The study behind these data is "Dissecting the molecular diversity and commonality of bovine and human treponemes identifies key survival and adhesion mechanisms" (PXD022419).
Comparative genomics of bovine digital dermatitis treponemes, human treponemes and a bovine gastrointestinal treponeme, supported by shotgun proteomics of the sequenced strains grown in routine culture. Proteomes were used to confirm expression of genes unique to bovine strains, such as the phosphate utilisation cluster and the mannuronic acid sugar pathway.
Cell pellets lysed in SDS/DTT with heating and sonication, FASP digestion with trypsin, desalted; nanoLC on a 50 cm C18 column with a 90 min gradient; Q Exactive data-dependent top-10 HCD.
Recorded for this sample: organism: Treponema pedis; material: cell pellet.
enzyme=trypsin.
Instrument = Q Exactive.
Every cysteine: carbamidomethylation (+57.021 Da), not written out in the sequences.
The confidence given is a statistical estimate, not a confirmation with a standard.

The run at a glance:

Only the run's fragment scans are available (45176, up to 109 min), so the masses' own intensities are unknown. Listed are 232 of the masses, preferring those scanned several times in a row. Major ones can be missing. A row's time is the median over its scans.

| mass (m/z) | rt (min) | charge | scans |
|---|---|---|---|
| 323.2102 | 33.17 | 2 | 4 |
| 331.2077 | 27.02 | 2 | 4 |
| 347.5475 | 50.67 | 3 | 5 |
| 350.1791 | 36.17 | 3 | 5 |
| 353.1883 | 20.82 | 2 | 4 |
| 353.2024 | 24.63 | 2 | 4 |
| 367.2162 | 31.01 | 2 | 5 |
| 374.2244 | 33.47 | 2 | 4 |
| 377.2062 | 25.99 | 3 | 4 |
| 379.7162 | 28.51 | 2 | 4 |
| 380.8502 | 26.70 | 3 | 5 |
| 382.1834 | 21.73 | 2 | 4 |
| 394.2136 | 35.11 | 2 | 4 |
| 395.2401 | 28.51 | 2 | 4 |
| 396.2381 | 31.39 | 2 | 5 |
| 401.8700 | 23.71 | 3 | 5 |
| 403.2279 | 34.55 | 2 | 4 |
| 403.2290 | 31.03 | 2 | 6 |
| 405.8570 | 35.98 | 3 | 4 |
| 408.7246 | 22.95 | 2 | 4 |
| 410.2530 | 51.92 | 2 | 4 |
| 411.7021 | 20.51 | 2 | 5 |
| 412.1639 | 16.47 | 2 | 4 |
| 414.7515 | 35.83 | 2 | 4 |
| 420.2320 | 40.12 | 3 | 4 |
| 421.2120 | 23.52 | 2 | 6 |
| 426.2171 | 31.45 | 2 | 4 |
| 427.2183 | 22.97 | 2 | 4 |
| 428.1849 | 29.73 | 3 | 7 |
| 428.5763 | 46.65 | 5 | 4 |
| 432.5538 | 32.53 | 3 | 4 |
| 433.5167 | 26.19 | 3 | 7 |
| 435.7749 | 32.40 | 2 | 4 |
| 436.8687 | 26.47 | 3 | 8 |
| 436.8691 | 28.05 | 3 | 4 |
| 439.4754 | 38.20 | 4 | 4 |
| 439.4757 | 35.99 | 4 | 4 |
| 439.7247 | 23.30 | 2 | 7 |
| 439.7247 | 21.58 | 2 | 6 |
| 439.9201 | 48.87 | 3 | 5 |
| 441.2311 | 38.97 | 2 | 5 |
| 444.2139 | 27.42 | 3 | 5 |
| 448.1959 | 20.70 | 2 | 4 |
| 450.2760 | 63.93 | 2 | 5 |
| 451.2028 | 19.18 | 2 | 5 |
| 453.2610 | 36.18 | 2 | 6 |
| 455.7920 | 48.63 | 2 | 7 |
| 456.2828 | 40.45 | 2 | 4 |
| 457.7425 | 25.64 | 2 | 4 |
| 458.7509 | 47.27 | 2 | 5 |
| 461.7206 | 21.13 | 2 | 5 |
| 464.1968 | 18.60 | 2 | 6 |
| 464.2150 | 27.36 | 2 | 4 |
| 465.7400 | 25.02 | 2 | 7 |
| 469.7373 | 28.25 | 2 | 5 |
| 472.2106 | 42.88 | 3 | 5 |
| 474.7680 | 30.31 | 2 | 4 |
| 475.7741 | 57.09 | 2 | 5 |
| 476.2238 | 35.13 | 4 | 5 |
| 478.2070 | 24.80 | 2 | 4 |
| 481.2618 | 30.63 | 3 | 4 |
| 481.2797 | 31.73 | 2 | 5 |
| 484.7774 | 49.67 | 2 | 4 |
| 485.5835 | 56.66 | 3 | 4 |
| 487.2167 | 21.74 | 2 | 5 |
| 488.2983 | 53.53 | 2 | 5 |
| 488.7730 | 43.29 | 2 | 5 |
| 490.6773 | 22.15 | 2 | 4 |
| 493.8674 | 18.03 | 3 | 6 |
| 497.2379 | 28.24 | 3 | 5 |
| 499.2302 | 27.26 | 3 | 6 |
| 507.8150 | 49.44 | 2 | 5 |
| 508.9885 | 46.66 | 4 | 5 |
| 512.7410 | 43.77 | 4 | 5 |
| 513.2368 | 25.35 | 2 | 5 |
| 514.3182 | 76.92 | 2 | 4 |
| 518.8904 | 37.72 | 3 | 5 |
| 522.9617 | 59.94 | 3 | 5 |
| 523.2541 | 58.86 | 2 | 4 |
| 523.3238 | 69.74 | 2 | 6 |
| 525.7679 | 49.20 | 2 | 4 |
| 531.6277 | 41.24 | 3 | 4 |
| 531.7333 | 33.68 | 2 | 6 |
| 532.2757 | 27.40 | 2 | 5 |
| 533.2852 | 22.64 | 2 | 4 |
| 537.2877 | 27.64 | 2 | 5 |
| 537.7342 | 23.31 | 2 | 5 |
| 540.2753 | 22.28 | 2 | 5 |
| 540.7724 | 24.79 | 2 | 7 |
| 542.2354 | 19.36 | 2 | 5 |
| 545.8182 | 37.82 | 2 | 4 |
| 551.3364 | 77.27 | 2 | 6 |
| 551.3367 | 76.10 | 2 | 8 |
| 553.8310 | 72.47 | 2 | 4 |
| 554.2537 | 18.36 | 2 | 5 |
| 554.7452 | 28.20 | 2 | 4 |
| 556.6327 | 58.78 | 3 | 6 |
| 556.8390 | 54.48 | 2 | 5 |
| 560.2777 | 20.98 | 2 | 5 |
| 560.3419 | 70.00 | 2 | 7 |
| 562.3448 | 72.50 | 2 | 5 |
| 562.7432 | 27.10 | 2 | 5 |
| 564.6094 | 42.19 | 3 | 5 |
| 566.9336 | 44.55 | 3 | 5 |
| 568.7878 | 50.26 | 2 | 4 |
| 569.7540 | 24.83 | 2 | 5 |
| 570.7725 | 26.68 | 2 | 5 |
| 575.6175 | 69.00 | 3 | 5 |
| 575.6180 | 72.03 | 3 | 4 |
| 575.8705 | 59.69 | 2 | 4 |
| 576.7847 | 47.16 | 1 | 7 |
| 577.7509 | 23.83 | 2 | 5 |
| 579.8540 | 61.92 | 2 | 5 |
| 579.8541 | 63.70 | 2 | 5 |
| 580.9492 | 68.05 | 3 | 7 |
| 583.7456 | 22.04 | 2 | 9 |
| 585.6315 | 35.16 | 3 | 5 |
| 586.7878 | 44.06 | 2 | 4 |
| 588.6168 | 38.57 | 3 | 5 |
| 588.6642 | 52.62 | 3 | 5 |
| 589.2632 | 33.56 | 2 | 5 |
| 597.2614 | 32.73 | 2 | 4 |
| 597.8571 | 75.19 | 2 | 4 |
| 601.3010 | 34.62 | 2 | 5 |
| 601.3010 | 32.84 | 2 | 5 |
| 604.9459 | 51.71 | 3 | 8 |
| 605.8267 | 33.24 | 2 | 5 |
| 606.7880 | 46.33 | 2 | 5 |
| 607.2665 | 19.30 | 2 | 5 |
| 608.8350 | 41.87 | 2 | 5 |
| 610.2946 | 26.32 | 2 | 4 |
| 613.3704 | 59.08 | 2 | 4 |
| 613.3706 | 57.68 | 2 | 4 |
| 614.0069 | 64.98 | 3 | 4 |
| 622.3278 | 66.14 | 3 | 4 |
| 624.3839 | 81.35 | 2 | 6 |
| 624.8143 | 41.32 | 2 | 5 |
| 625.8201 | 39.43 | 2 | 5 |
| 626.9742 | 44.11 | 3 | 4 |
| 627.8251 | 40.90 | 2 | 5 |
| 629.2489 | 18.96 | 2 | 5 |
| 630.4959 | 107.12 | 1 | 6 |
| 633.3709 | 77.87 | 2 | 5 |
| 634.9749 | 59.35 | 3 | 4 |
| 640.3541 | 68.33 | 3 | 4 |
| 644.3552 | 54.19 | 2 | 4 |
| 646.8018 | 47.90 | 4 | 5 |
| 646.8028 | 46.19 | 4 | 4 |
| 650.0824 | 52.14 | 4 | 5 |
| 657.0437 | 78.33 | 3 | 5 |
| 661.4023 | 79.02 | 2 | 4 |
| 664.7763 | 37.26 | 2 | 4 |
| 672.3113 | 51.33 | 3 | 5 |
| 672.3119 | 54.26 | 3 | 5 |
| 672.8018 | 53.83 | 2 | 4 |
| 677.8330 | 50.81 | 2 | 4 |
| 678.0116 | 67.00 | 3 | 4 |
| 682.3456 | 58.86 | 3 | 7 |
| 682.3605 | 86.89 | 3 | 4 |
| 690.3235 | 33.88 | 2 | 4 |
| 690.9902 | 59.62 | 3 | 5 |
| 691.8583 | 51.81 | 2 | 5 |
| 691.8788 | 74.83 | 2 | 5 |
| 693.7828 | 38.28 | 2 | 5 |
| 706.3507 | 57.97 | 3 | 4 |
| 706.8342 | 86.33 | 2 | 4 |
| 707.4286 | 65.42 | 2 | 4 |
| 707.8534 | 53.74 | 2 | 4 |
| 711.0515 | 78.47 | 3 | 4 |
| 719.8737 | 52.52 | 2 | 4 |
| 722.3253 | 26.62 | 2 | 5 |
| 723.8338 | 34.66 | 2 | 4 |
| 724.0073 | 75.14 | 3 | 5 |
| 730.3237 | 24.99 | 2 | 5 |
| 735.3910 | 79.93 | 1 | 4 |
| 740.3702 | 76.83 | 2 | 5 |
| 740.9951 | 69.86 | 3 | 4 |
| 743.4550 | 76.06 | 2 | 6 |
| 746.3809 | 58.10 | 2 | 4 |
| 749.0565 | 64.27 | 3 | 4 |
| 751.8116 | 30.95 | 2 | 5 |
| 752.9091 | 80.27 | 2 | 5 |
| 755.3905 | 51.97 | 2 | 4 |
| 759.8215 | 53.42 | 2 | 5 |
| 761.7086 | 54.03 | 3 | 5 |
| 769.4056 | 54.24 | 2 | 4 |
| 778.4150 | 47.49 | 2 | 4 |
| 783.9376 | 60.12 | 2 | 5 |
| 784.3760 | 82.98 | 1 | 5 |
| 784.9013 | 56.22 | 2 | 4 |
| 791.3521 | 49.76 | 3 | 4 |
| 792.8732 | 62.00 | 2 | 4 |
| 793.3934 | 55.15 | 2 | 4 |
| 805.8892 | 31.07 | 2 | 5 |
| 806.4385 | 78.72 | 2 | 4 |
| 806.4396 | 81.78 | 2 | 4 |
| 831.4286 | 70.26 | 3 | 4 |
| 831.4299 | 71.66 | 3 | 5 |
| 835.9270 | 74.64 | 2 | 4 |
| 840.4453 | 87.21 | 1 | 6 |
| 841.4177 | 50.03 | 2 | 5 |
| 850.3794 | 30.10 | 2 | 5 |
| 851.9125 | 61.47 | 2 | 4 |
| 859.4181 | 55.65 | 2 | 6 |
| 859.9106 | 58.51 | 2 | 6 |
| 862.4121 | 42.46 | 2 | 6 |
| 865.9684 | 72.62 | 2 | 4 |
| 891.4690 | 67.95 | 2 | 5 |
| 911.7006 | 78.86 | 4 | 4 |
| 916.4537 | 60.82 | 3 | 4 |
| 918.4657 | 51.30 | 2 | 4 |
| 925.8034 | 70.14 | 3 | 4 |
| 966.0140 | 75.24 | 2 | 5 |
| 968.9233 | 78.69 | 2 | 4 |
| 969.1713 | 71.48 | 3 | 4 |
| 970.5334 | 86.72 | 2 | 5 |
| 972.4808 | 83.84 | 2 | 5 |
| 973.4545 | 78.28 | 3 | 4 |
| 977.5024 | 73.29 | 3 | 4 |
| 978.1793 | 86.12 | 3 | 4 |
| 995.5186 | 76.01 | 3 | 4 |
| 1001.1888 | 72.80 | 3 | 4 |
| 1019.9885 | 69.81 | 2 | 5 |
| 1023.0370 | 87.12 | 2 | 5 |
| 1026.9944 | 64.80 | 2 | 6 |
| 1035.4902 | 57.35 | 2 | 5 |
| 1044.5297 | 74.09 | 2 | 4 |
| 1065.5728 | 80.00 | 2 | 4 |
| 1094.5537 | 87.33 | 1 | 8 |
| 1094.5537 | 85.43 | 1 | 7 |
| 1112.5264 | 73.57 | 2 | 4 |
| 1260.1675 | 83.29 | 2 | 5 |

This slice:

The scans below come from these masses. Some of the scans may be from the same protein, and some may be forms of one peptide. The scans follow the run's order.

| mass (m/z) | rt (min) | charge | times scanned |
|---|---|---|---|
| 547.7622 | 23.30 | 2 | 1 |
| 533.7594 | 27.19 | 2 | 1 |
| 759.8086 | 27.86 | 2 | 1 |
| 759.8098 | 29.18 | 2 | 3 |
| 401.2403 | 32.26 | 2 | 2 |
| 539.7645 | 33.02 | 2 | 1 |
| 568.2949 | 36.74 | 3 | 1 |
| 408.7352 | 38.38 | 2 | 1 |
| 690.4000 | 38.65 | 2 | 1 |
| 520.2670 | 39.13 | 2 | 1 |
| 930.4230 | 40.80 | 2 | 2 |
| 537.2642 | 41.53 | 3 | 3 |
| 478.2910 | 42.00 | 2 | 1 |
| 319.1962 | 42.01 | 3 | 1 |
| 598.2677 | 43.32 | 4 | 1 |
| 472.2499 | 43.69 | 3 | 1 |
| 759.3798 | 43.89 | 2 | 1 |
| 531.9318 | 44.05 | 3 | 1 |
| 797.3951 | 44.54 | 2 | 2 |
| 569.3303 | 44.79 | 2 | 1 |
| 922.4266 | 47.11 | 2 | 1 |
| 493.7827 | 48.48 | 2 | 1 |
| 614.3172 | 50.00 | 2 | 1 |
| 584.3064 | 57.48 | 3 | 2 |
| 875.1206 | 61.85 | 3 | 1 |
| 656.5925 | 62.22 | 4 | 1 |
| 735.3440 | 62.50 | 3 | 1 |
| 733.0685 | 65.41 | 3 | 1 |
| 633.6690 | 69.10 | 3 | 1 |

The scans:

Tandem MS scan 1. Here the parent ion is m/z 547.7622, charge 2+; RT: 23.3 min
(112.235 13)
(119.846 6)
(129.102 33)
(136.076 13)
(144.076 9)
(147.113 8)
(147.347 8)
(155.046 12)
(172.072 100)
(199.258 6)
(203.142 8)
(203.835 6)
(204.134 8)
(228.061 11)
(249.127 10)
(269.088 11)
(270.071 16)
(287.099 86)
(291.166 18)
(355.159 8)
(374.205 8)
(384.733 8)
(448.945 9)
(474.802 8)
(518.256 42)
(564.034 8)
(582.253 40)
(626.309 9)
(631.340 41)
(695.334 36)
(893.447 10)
Candidate: NGDIIGSM[+15.9949]SGK
How sure: secure
Peaks accounted for: {"y1-H2O": 129.102, "a2": 144.076, "y1": 147.113, "b2-NH3": 155.046, "b2": 172.072, "y2": 204.134, "b3-H2O": 269.088, "b3-NH3": 270.071, "b3": 287.099, "y3": 291.166, "y4-CH4SO": 374.205, "y6-CH4SO": 518.256, "y6": 582.253, "y7-CH4SO": 631.340, "y7": 695.334}

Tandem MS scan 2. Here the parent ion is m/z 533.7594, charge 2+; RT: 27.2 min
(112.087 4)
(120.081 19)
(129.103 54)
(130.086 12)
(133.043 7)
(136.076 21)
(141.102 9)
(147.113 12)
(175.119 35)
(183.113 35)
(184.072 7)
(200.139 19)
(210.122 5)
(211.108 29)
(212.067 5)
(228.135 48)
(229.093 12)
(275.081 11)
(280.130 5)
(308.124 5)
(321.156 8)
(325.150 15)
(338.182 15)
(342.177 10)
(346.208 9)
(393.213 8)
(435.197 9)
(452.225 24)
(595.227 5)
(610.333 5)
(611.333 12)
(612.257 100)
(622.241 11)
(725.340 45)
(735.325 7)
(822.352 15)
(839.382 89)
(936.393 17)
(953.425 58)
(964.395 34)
Candidate: LNNLCNYR
How sure: secure
Peaks accounted for: {"imm(R-NH3)": 112.087, "imm(C(cam))": 133.043, "imm(Y)": 136.076, "y1": 175.119, "a2": 200.139, "b2-H2O": 210.122, "b2-NH3": 211.108, "b2": 228.135, "internal-NN": 229.093, "internal-CN": 275.081, "y2-NH3": 321.156, "b3-NH3": 325.150, "y2": 338.182, "b3": 342.177, "y3-NH3": 435.197, "y3": 452.225, "y4-NH3": 595.227, "y4": 612.257, "y5": 725.340, "y6-NH3": 822.352, "y6": 839.382, "y7-NH3": 936.393, "y7": 953.425}

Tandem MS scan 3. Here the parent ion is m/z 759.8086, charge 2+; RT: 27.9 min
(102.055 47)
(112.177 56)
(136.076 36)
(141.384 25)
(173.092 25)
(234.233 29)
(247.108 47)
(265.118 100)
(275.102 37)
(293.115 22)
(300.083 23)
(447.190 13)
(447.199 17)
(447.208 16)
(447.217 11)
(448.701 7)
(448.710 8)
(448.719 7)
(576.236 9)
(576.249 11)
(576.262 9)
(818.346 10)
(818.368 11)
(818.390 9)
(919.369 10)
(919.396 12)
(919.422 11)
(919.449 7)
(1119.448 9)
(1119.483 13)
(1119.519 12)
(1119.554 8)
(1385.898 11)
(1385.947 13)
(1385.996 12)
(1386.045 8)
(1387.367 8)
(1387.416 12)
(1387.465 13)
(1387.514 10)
Candidate: no confident match

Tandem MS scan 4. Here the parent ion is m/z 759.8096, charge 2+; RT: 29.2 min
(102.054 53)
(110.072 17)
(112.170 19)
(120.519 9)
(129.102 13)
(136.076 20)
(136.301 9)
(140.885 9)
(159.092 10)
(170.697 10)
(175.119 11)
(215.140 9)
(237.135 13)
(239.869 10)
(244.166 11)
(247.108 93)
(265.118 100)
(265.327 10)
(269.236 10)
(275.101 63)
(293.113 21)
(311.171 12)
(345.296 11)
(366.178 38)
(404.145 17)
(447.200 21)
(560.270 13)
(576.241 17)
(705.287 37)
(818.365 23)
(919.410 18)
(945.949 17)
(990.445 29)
Candidate: not identified

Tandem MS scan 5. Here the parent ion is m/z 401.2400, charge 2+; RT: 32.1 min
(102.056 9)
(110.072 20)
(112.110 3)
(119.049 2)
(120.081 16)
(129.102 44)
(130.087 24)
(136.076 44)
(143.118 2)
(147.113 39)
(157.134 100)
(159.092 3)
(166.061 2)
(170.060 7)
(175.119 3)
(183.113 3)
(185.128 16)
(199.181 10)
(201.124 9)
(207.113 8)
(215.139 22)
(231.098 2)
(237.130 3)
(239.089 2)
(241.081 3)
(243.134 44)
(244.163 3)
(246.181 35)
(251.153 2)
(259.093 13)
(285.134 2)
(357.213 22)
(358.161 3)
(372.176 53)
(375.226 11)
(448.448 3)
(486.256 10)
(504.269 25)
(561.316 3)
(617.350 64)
Candidate: AILEEVK
How sure: secure
Peaks accounted for: {"imm(E)": 102.056, "y1-H2O": 129.102, "y1-NH3": 130.087, "y1": 147.113, "a2": 157.134, "b2": 185.128, "internal-LE-CO": 215.139, "internal-EE-CO": 231.098, "internal-EE-H2O": 241.081, "internal-LE": 243.134, "y2": 246.181, "internal-EE": 259.093, "y3-H2O": 357.213, "internal-EEV": 358.161, "internal-LEE": 372.176, "y3": 375.226, "y4-H2O": 486.256, "y4": 504.269, "y5": 617.350}

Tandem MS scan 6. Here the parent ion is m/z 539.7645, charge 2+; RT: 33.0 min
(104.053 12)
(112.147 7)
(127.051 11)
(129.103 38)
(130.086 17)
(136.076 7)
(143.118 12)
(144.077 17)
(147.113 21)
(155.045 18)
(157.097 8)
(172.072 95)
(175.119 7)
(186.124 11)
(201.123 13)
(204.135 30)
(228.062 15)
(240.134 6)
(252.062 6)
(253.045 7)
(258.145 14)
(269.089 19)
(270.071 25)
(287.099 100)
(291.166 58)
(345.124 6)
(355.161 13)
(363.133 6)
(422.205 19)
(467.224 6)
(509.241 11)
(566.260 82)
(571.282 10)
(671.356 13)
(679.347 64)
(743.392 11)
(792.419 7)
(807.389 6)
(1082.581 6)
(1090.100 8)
Relative to scan 1, the neutral mass is about 16.00 Da lighter. The peaks in common include scan 1's b2, b3, y1, y2 and y3. Moved by the same mass: scan 1's y6 to 566.260, y7 to 679.347.
Candidate: NGDIIGSMSGK
How sure: secure
Peaks accounted for: {"imm(M)": 104.053, "y1-H2O": 129.103, "y1-NH3": 130.086, "a2": 144.077, "y1": 147.113, "b2-NH3": 155.045, "b2": 172.072, "y2-H2O": 186.124, "y2": 204.135, "internal-IGS-H2O": 240.134, "internal-IGS": 258.145, "b3-H2O": 269.089, "b3-NH3": 270.071, "b3": 287.099, "y3": 291.166, "internal-GSMS": 363.133, "y4": 422.205, "y5": 509.241, "y6": 566.260, "y7": 679.347, "y8": 792.419}

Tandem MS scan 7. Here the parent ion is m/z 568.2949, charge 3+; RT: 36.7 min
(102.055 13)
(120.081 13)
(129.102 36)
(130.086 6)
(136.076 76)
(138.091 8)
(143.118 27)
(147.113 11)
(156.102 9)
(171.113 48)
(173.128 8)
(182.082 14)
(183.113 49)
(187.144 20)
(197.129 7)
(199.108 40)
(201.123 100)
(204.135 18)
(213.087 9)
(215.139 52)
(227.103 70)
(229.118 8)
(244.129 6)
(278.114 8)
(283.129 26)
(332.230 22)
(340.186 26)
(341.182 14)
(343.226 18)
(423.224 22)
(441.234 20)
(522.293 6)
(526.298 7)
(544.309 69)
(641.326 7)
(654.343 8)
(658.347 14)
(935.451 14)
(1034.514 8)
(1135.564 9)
Candidate: EVPELTVNYNPDKGK
How sure: secure
Peaks accounted for: {"a1": 102.055, "y1-H2O": 129.102, "y1-NH3": 130.086, "imm(Y)": 136.076, "y1": 147.113, "internal-LT-CO": 187.144, "internal-VP": 197.129, "internal-PE-CO": 199.108, "a2": 201.123, "y2": 204.135, "internal-PD": 213.087, "internal-LT": 215.139, "internal-PE": 227.103, "b2": 229.118, "internal-DK": 244.129, "internal-NY": 278.114, "y3": 332.230, "internal-PEL": 340.186, "internal-PDK": 341.182, "internal-PELT": 441.234, "y5-H2O": 526.298, "y5": 544.309, "y6-NH3": 641.326, "internal-PELTVN": 654.343, "y6": 658.347, "y8": 935.451, "y9": 1034.514, "y10": 1135.564}

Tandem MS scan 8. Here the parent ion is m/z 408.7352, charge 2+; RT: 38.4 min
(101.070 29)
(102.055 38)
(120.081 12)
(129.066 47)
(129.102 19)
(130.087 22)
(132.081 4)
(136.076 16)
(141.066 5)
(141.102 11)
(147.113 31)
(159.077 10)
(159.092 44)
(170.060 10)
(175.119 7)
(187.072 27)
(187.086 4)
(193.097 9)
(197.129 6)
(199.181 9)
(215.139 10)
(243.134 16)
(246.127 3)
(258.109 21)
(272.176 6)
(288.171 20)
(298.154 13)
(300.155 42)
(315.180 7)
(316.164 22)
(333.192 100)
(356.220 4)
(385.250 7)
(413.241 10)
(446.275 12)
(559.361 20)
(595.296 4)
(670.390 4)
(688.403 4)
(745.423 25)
Candidate: AGELIWK
How sure: secure
Peaks accounted for: {"a2": 101.070, "imm(E)": 102.055, "b2": 129.066, "y1-H2O": 129.102, "y1-NH3": 130.087, "y1": 147.113, "internal-GE-CO": 159.077, "imm(W)": 159.092, "internal-GE": 187.072, "internal-EL-CO": 215.139, "internal-EL": 243.134, "b3": 258.109, "internal-GEL": 300.155, "y2-H2O": 315.180, "y2-NH3": 316.164, "y2": 333.192, "internal-ELI": 356.220, "internal-GELI": 413.241, "y3": 446.275, "y4": 559.361, "y5-H2O": 670.390, "y5": 688.403, "y6": 745.423}

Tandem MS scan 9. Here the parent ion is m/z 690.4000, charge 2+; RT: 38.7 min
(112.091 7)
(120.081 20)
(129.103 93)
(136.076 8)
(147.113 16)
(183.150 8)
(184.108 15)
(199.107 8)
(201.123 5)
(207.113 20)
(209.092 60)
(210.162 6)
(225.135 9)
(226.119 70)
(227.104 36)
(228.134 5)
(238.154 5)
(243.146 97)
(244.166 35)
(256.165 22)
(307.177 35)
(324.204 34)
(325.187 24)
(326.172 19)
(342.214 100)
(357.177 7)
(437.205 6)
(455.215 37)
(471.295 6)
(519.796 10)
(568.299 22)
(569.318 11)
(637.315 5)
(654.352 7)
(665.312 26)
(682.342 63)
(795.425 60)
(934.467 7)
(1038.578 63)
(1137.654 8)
Candidate: NKVPEVELNIPK
How sure: secure
Peaks accounted for: {"y1-H2O": 129.103, "y1": 147.113, "internal-PE-CO": 199.107, "internal-PE-H2O": 209.092, "b2-H2O": 225.135, "b2-NH3": 226.119, "internal-PE": 227.104, "internal-LN": 228.134, "b2": 243.146, "y2": 244.166, "b3-H2O": 324.204, "b3-NH3": 325.187, "internal-VPE": 326.172, "b3": 342.214, "internal-ELN": 357.177, "internal-PEVE": 455.215, "y4": 471.295, "y9²⁺": 519.796, "internal-PEVEL": 568.299, "internal-PEVELN": 682.342, "y9": 1038.578, "y10": 1137.654}

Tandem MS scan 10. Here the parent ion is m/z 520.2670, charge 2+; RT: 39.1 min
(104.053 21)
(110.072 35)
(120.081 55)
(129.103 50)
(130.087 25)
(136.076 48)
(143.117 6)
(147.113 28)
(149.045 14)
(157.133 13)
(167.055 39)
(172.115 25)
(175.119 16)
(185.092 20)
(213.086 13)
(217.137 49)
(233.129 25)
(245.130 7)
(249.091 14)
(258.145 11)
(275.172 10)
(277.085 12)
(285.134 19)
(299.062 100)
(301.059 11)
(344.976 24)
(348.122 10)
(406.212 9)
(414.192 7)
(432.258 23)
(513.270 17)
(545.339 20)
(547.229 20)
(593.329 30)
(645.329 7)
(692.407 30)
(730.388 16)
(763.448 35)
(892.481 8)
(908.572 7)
Candidate: M[+15.9949]EAFLSVAR
How sure: secure
Peaks accounted for: {"imm(M)": 104.053, "imm(F)": 120.081, "y1": 175.119, "b2-CH4SO": 213.086, "a2": 249.091, "internal-SVA": 258.145, "b2": 277.085, "b3": 348.122, "y4": 432.258, "y5": 545.339, "y6": 692.407, "y7": 763.448, "y8": 892.481}

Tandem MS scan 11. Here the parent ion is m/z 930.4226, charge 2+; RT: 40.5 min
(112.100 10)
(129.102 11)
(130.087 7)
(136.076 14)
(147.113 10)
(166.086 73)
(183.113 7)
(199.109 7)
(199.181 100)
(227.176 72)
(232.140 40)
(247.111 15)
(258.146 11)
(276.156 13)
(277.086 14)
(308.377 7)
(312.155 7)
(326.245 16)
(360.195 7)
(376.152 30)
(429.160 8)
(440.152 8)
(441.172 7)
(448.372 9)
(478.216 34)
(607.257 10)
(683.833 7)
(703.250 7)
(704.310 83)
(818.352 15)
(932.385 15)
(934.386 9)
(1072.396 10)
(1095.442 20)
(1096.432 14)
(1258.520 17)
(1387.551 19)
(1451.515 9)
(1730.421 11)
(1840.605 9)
Candidate: LIVM[+15.9949]EYYNNPESDEK
How sure: secure
Peaks accounted for: {"y1-H2O": 129.102, "y1-NH3": 130.087, "imm(Y)": 136.076, "y1": 147.113, "a2": 199.181, "b2": 227.176, "internal-VM[+15.9949]": 247.111, "y2-H2O": 258.146, "y2": 276.156, "internal-M[+15.9949]E": 277.086, "b3": 326.245, "internal-IVM[+15.9949]": 360.195, "internal-VM[+15.9949]E": 376.152, "internal-PESD": 429.160, "internal-M[+15.9949]EY": 440.152, "y4": 478.216, "y5": 607.257, "y6": 704.310, "y7": 818.352, "y8": 932.385, "y9": 1095.442, "y10": 1258.520, "y11": 1387.551}

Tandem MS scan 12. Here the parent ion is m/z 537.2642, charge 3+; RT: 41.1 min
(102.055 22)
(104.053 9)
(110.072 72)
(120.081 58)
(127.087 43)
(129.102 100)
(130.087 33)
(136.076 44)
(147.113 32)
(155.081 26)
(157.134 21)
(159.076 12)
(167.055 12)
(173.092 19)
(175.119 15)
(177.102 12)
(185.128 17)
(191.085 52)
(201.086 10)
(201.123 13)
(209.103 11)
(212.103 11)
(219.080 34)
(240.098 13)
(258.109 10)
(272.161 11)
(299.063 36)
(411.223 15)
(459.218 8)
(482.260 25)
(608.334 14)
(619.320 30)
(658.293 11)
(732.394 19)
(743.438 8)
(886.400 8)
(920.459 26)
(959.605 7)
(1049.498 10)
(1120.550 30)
Candidate: M[+15.9949]ASAIAEGMLHATYK
How sure: secure
Peaks accounted for: {"imm(E)": 102.055, "imm(M)": 104.053, "imm(H)": 110.072, "y1-H2O": 129.102, "y1-NH3": 130.087, "imm(Y)": 136.076, "y1": 147.113, "b2-CH4SO": 155.081, "internal-AI-CO": 157.134, "internal-AS": 159.076, "internal-AT": 173.092, "internal-AI": 185.128, "a2": 191.085, "internal-AE": 201.086, "internal-HA": 209.103, "b2": 219.080, "internal-AEG-H2O": 240.098, "internal-AEG": 258.109, "internal-SAI": 272.161, "y3": 411.223, "y4": 482.260, "y5": 619.320, "y6": 732.394, "y8": 920.459, "y9": 1049.498, "y10": 1120.550}

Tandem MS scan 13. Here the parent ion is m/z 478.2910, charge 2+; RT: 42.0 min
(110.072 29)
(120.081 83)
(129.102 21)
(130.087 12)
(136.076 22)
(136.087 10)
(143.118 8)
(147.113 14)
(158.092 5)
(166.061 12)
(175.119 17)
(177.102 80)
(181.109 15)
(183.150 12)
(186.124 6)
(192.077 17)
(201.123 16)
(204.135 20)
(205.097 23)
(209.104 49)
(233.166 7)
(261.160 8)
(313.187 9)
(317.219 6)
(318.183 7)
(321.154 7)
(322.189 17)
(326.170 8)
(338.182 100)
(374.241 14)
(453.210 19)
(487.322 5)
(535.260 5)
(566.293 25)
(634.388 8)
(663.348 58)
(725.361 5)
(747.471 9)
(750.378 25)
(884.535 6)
Candidate: AHLFIGLGK
How sure: secure
Peaks accounted for: {"imm(H)": 110.072, "imm(F)": 120.081, "y1-H2O": 129.102, "y1-NH3": 130.087, "y1": 147.113, "a2": 181.109, "y2-H2O": 186.124, "y2": 204.135, "b2": 209.104, "y3": 317.219, "internal-FIG": 318.183, "b3": 322.189, "y4": 374.241, "y5": 487.322, "y6": 634.388, "y7": 747.471, "y8": 884.535}
Likely interfering peptide: GFSPLDYR/2 at m/z 477.74, with y1 175.119, b2 205.097, y2 338.182, y3 453.210, y4 566.293, y5 663.348, y6 750.378

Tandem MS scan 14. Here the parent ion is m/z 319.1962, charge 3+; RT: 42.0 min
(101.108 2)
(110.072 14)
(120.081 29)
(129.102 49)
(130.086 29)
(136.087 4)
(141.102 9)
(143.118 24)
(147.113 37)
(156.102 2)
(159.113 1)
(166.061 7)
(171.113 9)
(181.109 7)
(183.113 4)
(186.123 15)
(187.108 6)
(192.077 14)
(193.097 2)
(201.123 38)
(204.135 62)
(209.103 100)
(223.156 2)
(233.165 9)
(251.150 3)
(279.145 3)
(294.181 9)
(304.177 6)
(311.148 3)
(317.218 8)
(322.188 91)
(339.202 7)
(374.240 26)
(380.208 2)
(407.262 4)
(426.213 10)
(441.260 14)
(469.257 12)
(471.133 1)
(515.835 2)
The same neutral mass as scan 13, in a different charge state and at about the same time. Shared peaks include that scan's b2, b3, y1, y2, y3 and y4.
Candidate: AHLFIGLGK
How sure: secure
Peaks accounted for: {"imm(K)": 101.108, "imm(H)": 110.072, "imm(F)": 120.081, "y1-H2O": 129.102, "y1-NH3": 130.086, "internal-IG-CO": 143.118, "y1": 147.113, "y3²⁺": 159.113, "internal-IG": 171.113, "a2": 181.109, "y2-H2O": 186.123, "y2-NH3": 187.108, "y2": 204.135, "b2": 209.103, "internal-HL-CO": 223.156, "internal-HL": 251.150, "b3-H2O": 304.177, "y3": 317.218, "b3": 322.188, "y4": 374.240, "a4": 441.260, "b4": 469.257}

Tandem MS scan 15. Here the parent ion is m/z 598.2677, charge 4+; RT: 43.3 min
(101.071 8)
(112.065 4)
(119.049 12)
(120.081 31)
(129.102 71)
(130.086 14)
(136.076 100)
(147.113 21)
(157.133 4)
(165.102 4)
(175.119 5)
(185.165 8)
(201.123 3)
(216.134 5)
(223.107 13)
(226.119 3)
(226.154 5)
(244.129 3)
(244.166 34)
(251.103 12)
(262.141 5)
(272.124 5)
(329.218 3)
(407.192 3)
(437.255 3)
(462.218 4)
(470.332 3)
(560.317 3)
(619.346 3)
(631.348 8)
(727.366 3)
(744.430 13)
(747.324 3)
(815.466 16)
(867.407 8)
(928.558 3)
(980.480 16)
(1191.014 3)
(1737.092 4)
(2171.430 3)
Candidate: none found

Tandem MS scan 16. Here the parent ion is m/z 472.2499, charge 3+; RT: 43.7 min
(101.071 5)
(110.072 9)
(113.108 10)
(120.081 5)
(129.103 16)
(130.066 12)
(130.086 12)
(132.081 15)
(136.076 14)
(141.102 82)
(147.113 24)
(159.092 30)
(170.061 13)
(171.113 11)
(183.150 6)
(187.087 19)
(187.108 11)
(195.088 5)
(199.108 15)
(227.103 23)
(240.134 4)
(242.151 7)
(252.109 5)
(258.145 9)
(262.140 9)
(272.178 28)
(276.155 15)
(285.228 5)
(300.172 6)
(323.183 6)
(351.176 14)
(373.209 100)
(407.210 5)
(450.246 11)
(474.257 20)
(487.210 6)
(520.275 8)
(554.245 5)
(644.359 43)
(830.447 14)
Candidate: HGGVVAQLVYEDK
How sure: secure
Peaks accounted for: {"imm(Q)": 101.071, "imm(H)": 110.072, "y1-H2O": 129.103, "y1-NH3": 130.086, "imm(Y)": 136.076, "y1": 147.113, "y3-H2O²⁺": 187.087, "b2": 195.088, "b3": 252.109, "y2": 262.140, "a4": 323.183, "b4": 351.176, "b5": 450.246, "y4": 554.245}

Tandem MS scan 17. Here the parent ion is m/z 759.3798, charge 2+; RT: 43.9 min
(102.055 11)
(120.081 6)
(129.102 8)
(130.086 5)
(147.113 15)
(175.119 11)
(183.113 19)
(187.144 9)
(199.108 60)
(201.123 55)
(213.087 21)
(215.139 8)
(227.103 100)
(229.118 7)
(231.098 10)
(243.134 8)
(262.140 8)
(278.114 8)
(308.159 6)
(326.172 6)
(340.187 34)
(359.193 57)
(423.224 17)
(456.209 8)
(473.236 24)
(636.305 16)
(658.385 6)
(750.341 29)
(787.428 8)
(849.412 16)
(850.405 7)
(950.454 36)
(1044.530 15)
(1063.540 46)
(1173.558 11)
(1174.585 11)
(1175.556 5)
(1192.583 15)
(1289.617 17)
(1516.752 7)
Against scan 7, the neutral mass is about 185.12 Da lighter. Shared peaks include scan 7's b2 and y1. Shifted by that mass: scan 7's y5 to 359.193 (y3 here), y6 to 473.236 (y4 here), y8 to 750.341 (y6 here), y9 to 849.412 (y7 here), y10 to 950.454 (y8 here).
Candidate: EVPELTVNYNPDK
How sure: secure
Peaks accounted for: {"a1": 102.055, "y1-H2O": 129.102, "y1-NH3": 130.086, "y1": 147.113, "internal-LT-CO": 187.144, "internal-PE-CO": 199.108, "a2": 201.123, "internal-PD": 213.087, "internal-LT": 215.139, "internal-PE": 227.103, "b2": 229.118, "internal-EL": 243.134, "y2": 262.140, "internal-NY": 278.114, "b3-H2O": 308.159, "b3": 326.172, "internal-PEL": 340.187, "y3": 359.193, "y4-NH3": 456.209, "y4": 473.236, "y5": 636.305, "y6": 750.341, "y7": 849.412, "y8": 950.454, "y9": 1063.540, "y10-H2O": 1174.585, "y10-NH3": 1175.556, "y10": 1192.583}

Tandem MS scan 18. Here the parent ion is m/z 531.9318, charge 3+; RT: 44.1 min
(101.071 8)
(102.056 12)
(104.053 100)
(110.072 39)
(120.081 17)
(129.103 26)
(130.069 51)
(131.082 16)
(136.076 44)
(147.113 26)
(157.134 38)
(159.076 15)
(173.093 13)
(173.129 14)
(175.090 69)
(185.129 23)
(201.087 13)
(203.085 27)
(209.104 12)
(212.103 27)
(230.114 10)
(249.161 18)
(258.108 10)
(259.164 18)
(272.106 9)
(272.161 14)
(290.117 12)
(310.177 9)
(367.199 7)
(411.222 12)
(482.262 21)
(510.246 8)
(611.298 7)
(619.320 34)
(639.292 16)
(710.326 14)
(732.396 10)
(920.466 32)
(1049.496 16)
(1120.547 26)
Compared with scan 12, the neutral mass is about 16.00 Da lighter. Shared peaks include that scan's y1, y3, y4, y5, y6, y8, y9 and y10. Shifted by that mass: scan 12's b2 to 203.085.
Candidate: MASAIAEGMLHATYK
How sure: secure
Peaks accounted for: {"imm(E)": 102.056, "imm(M)": 104.053, "imm(H)": 110.072, "y1-H2O": 129.103, "internal-AS-CO": 131.082, "imm(Y)": 136.076, "y1": 147.113, "internal-AI-CO": 157.134, "internal-AS": 159.076, "internal-AT": 173.093, "a2": 175.090, "internal-AI": 185.129, "internal-AE": 201.087, "b2": 203.085, "internal-HA": 209.104, "internal-ASA-H2O": 212.103, "internal-ASA": 230.114, "internal-AEG": 258.108, "b3-H2O": 272.106, "internal-SAI": 272.161, "b3": 290.117, "y2": 310.177, "y3": 411.222, "y4": 482.262, "y5": 619.320, "y6": 732.396, "y8": 920.466, "y9": 1049.496, "y10": 1120.547}

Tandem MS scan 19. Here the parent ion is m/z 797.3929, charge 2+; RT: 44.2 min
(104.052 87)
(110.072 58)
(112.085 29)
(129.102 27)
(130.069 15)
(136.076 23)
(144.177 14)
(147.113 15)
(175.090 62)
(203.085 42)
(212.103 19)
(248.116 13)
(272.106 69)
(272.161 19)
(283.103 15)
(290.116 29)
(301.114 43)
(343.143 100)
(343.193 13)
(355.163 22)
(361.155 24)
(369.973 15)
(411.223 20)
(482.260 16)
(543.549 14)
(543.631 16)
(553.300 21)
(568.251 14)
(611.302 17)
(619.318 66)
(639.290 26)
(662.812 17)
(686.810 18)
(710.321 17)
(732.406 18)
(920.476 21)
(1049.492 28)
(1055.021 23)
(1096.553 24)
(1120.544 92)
Same neutral mass as scan 18, at another charge and at about the same time. Shared peaks include that scan's b2, b3, y1, y3, y4, y5, y6 and y10.
Candidate: MASAIAEGMLHATYK
How sure: secure
Peaks accounted for: {"imm(M)": 104.052, "imm(H)": 110.072, "y1-H2O": 129.102, "imm(Y)": 136.076, "y1": 147.113, "a2": 175.090, "b2": 203.085, "b3-H2O": 272.106, "internal-SAI": 272.161, "b3": 290.116, "b4-H2O": 343.143, "b4": 361.155, "y3": 411.223, "y4": 482.260, "y5": 619.318, "y6": 732.406, "y10": 1120.544}

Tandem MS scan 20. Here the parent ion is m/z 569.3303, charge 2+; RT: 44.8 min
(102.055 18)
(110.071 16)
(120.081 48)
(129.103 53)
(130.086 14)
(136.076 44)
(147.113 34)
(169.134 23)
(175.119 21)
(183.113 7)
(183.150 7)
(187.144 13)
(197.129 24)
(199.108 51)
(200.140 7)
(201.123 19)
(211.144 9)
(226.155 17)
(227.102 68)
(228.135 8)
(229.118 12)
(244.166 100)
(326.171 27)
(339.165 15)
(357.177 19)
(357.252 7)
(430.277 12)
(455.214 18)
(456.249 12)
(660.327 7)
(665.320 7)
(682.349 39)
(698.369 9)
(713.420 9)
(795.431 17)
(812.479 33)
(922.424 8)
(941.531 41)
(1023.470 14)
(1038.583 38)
Relative to scan 9, the neutral mass is about 242.14 Da lighter. Shared peaks include scan 9's y1, y2 and y9.
Candidate: VPEVELNIPK
How sure: secure
Peaks accounted for: {"imm(E)": 102.055, "y1-H2O": 129.103, "y1-NH3": 130.086, "y1": 147.113, "a2": 169.134, "b2": 197.129, "y2-H2O": 226.155, "y2": 244.166, "b3": 326.171, "internal-ELN-H2O": 339.165, "internal-ELN": 357.177, "y3": 357.252, "internal-PEVE": 455.214, "internal-VELN": 456.249, "y6": 713.420, "y8": 941.531, "y9": 1038.583}

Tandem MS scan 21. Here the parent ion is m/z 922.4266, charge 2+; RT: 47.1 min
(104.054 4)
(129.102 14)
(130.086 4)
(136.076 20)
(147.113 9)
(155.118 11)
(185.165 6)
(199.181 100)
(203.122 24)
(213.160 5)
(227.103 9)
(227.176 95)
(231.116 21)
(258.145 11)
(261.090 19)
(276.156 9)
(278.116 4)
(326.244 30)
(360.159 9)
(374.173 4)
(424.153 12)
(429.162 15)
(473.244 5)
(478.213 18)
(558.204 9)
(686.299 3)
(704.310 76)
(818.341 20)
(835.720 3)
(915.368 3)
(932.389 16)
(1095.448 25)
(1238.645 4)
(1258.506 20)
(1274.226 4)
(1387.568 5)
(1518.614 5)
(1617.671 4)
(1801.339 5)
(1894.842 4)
Compared with scan 11, the neutral mass is about 15.99 Da lighter. Shared peaks include scan 11's y2, y4, y6, y7, y8, y9, y10 and y11.
Candidate: LIVMEYYNNPESDEK
How sure: secure
Peaks accounted for: {"imm(M)": 104.054, "y1-H2O": 129.102, "y1-NH3": 130.086, "imm(Y)": 136.076, "y1": 147.113, "internal-IV-CO": 185.165, "a2": 199.181, "internal-VM-CO": 203.122, "internal-IV": 213.160, "internal-PE": 227.103, "b2": 227.176, "internal-VM": 231.116, "y2-H2O": 258.145, "internal-ME": 261.090, "y2": 276.156, "internal-YN": 278.116, "b3": 326.244, "internal-VME": 360.159, "internal-MEY": 424.153, "internal-PESD": 429.162, "internal-IVME": 473.244, "y4": 478.213, "internal-PESDE": 558.204, "y6-H2O": 686.299, "y6": 704.310, "y7": 818.341, "y8-NH3": 915.368, "y8": 932.389, "y9": 1095.448, "y10": 1258.506, "y11": 1387.568, "y12": 1518.614, "y13": 1617.671}

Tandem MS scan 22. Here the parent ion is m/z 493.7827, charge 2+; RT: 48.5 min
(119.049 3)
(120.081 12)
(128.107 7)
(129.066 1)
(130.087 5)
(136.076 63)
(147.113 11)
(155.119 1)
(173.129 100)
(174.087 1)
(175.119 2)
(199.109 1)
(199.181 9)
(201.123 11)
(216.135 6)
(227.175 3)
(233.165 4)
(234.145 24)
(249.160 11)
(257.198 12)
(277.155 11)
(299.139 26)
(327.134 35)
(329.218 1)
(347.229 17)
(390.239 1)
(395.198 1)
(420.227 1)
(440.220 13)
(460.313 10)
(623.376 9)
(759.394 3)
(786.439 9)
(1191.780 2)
Candidate: SLYYLLSK
How sure: secure
Peaks accounted for: {"y1-NH3": 130.087, "imm(Y)": 136.076, "y1": 147.113, "a2": 173.129, "internal-LL-CO": 199.181, "b2": 201.123, "y2-H2O": 216.135, "internal-LL": 227.175, "y2": 234.145, "internal-LY-CO": 249.160, "internal-LY": 277.155, "internal-YY-CO": 299.139, "internal-YY": 327.134, "y3-H2O": 329.218, "y3": 347.229, "internal-YLL": 390.239, "internal-LYY": 440.220, "y4": 460.313, "y5": 623.376, "y6": 786.439}

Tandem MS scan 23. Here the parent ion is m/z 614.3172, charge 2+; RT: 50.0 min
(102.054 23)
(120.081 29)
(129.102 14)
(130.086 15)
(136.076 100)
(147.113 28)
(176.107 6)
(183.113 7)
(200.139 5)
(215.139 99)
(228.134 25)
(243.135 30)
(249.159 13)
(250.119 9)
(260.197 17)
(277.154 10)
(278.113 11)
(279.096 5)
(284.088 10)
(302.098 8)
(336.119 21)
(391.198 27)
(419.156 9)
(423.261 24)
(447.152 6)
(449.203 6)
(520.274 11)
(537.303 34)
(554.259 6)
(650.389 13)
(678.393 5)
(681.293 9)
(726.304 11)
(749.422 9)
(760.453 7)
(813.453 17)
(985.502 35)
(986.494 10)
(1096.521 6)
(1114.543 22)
Candidate: IEGDYLNYLK
How sure: secure
Peaks accounted for: {"imm(E)": 102.054, "y1-H2O": 129.102, "y1-NH3": 130.086, "imm(Y)": 136.076, "y1": 147.113, "internal-LN-CO": 200.139, "a2": 215.139, "internal-LN": 228.134, "b2": 243.135, "internal-YL-CO": 249.159, "internal-NY-CO": 250.119, "y2": 260.197, "internal-YL": 277.154, "internal-NY": 278.113, "internal-DY": 279.096, "internal-EGD-H2O": 284.088, "internal-EGD": 302.098, "internal-GDY": 336.119, "internal-YLN": 391.198, "y3": 423.261, "internal-GDYL": 449.203, "y4-NH3": 520.274, "y4": 537.303, "internal-YLNY": 554.259, "y5": 650.389, "y6": 813.453, "y8": 985.502, "y9-H2O": 1096.521, "y9": 1114.543}

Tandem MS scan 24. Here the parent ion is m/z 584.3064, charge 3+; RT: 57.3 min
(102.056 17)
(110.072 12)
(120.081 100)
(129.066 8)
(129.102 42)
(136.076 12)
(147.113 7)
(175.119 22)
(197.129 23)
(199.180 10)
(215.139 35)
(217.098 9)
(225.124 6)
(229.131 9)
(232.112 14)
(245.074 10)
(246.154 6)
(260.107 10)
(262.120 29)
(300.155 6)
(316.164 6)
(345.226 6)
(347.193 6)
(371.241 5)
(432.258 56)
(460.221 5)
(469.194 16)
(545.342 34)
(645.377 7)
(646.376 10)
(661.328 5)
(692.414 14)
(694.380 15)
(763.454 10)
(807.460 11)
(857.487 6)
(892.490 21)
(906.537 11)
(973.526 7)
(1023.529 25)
Against scan 10, the neutral mass is about 711.38 Da heavier. Recurring here: that scan's y1, y4, y5, y6, y7 and y8.
Candidate: EIEDLKMEAFLSVAR
How sure: secure
Peaks accounted for: {"a1": 102.056, "imm(F)": 120.081, "y1": 175.119, "a2": 215.139, "b2-H2O": 225.124, "y2-NH3": 229.131, "y2": 246.154, "y3": 345.226, "y4": 432.258, "internal-KMEA": 460.221, "b4-H2O": 469.194, "y5": 545.342, "y6": 692.414, "y7": 763.454, "y8": 892.490, "y9": 1023.529}

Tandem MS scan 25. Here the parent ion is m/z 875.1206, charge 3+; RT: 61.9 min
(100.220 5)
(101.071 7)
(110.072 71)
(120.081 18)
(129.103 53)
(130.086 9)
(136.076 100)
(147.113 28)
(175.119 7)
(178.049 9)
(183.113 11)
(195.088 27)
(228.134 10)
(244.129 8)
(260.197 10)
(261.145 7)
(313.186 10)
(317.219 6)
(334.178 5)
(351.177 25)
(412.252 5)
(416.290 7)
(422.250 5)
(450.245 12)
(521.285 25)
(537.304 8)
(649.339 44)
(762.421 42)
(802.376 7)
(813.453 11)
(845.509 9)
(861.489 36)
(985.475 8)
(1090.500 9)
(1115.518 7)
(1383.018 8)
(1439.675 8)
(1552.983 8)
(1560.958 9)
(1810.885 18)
Against scan 16, this peptide measures about 1208.61 Da heavier. Shared peaks include scan 16's b2, b4, b5 and y1.
Candidate: HGGVVAQLVYEDKIEGDYLNYLK
How sure: secure
Peaks accounted for: {"imm(Q)": 101.071, "imm(H)": 110.072, "y1-H2O": 129.103, "y1-NH3": 130.086, "imm(Y)": 136.076, "y1": 147.113, "b2": 195.088, "internal-LN": 228.134, "internal-DK": 244.129, "y2": 260.197, "b6²⁺": 261.145, "internal-AQL": 313.186, "b4": 351.177, "internal-VAQL": 412.252, "b9-H2O²⁺": 422.250, "b5": 450.245, "b6": 521.285, "y4": 537.304, "b7": 649.339, "b8": 762.421, "y6": 813.453, "b9": 861.489, "b17": 1810.885}

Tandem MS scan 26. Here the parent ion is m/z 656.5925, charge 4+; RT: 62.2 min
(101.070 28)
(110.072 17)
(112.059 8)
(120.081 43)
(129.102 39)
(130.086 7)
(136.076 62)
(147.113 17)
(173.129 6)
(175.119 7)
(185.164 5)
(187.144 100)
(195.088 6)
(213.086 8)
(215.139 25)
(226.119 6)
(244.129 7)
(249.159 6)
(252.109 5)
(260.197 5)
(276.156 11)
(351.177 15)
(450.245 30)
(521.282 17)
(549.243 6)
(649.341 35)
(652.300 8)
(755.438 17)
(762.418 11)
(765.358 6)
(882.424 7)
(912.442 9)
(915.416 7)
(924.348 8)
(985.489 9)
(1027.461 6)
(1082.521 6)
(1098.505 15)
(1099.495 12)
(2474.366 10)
The same neutral mass as scan 25, in a different charge state and at about the same time. The peaks in common include scan 25's b2, b4, b5, b6, b7, b8, y1 and y2.
Candidate: HGGVVAQLVYEDKIEGDYLNYLK
How sure: probable
Peaks accounted for: {"imm(Q)": 101.070, "imm(H)": 110.072, "y1-H2O": 129.102, "y1-NH3": 130.086, "imm(Y)": 136.076, "y1": 147.113, "b2": 195.088, "b3": 252.109, "y2": 260.197, "b4": 351.177, "b5": 450.245, "b6": 521.282, "b7": 649.341, "b8": 762.418, "y8": 985.489}

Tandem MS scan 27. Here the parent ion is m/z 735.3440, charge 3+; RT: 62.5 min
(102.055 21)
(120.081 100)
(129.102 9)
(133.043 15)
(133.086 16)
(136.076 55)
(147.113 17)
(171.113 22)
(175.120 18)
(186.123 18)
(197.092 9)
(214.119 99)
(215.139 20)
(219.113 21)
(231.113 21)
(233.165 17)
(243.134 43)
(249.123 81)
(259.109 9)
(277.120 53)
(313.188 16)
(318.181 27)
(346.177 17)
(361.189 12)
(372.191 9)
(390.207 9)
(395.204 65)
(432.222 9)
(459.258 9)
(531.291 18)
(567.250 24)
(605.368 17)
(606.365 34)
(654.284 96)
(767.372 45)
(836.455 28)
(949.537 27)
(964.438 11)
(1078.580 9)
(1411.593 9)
Candidate: VNVFAVVASCENM[+15.9949]ISGDGYR
How sure: probable
Peaks accounted for: {"imm(E)": 102.055, "imm(F)": 120.081, "imm(C(cam))": 133.043, "imm(Y)": 136.076, "internal-AV": 171.113, "y1": 175.120, "a2": 186.123, "b2-NH3": 197.092, "b2": 214.119, "internal-FA": 219.113, "b3": 313.188, "internal-VFA": 318.181, "internal-NVF": 361.189, "y3": 395.204, "internal-NVFA": 432.222, "b5": 531.291, "y5": 567.250, "y6": 654.284, "y7": 767.372, "y13-CH4SO": 1411.593}

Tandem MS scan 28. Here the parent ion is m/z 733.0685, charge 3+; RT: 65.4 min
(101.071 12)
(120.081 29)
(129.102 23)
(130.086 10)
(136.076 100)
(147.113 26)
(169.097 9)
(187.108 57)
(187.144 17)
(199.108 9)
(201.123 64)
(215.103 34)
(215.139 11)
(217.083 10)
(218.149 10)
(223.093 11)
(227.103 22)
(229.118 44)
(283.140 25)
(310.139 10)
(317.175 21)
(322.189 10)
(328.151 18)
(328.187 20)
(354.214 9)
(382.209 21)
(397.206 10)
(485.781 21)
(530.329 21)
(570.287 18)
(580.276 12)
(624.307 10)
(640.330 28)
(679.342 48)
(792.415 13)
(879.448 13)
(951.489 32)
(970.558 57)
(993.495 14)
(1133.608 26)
Candidate: DLVNQPANVIYPETLAQIAK
How sure: probable
Peaks accounted for: {"imm(Q)": 101.071, "y1-H2O": 129.102, "y1-NH3": 130.086, "imm(Y)": 136.076, "y1": 147.113, "internal-PA": 169.097, "internal-TL-CO": 187.144, "internal-PE-CO": 199.108, "a2": 201.123, "internal-TL": 215.139, "y2": 218.149, "internal-PE": 227.103, "b2": 229.118, "internal-PAN": 283.140, "internal-PET-H2O": 310.139, "internal-PET": 328.151, "b3": 328.187, "internal-PANV": 382.209, "y9²⁺": 485.781, "y5": 530.329, "b5": 570.287, "internal-PETLAQ": 640.330, "b9": 951.489, "y9": 970.558, "y10": 1133.608}

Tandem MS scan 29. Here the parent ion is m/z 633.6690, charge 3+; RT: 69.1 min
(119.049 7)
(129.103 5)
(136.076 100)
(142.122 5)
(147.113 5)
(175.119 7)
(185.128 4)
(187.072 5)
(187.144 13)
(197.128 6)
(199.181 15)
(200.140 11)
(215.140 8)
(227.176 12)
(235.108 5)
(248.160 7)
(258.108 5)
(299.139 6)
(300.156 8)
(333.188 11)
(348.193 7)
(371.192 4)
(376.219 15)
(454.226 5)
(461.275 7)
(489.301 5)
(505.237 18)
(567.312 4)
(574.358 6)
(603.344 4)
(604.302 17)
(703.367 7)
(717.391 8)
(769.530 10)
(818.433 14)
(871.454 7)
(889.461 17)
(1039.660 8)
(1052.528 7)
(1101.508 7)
Candidate: LTLADAVYYATNNLGATK
How sure: secure
Peaks accounted for: {"y1-H2O": 129.103, "imm(Y)": 136.076, "y1": 147.113, "internal-LA": 185.128, "internal-AD": 187.072, "a2": 187.144, "b2-H2O": 197.128, "b2": 215.140, "internal-YA": 235.108, "y2": 248.160, "internal-ADA": 258.108, "internal-LAD": 300.156, "internal-LADA": 371.192, "y4": 376.219, "y5": 489.301, "b6-H2O": 567.312, "y6": 603.344, "y7": 717.391, "y8": 818.433, "y9-H2O": 871.454, "y9": 889.461, "y10": 1052.528}
Likely interfering peptide: LLIYAILPDGEVVGDSAR/3 at m/z 634.35, with y1 175.119, b2 227.176, y3 333.188, y5 505.237, b5 574.358, y6 604.302, y7 703.367, y11 1101.508

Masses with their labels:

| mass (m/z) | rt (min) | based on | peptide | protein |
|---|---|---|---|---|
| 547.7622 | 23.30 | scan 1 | NGDIIGSM[+15.9949]SGK | pepA |
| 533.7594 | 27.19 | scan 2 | LNNLCNYR | pepA |
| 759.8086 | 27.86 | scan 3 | not assigned | - |
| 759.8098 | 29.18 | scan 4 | not assigned | - |
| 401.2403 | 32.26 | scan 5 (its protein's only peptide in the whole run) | AILEEVK | Methyl-accepting chemotaxis protein (A0A7W8G7Y1) (rests on one peptide) |
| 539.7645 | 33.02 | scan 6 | NGDIIGSMSGK | pepA |
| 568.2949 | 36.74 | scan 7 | EVPELTVNYNPDKGK | pepA |
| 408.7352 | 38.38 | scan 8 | AGELIWK | pepA |
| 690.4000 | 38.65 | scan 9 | NKVPEVELNIPK | pepA |
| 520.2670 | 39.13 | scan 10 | M[+15.9949]EAFLSVAR | pepA |
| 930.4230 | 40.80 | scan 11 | LIVM[+15.9949]EYYNNPESDEK | pepA |
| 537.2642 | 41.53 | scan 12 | M[+15.9949]ASAIAEGMLHATYK | pepA |
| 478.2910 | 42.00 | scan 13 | AHLFIGLGK | pepA |
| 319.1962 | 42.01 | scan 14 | AHLFIGLGK | pepA |
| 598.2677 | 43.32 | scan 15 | not assigned | - |
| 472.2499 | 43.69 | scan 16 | HGGVVAQLVYEDK | pepA |
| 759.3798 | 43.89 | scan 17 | EVPELTVNYNPDK | pepA |
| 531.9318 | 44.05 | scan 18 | MASAIAEGMLHATYK | pepA |
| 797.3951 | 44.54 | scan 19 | MASAIAEGMLHATYK | pepA |
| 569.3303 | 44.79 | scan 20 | VPEVELNIPK | pepA |
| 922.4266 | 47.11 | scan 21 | LIVMEYYNNPESDEK | pepA |
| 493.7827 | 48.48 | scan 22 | SLYYLLSK | pepA |
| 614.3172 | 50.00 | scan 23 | IEGDYLNYLK | pepA |
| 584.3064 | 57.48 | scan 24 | EIEDLKMEAFLSVAR | pepA |
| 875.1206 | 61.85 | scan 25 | HGGVVAQLVYEDKIEGDYLNYLK | pepA |
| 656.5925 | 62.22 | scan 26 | HGGVVAQLVYEDKIEGDYLNYLK | pepA |
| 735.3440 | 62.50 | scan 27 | VNVFAVVASCENM[+15.9949]ISGDGYR | pepA |
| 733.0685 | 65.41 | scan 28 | DLVNQPANVIYPETLAQIAK | pepA |
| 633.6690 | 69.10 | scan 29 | LTLADAVYYATNNLGATK | pepA |

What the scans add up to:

- Scans 1, 2, 6, 7, 8, 9, 10, 11, 12, 13, 14, 16, 17, 18, 19, 20, 21, 22, 23, 24, 25, 26, 27, 28 and 29: 19 peptides of Probable cytosol aminopeptidase (pepA, S5ZYP5, Treponema pedis). These scans cover residues 8-30, 52-60, 83-117, 127-141, 164-183, 200-214, 222-236, 286-316, 329-346, 386-392 and 467-474 of its 476 residues.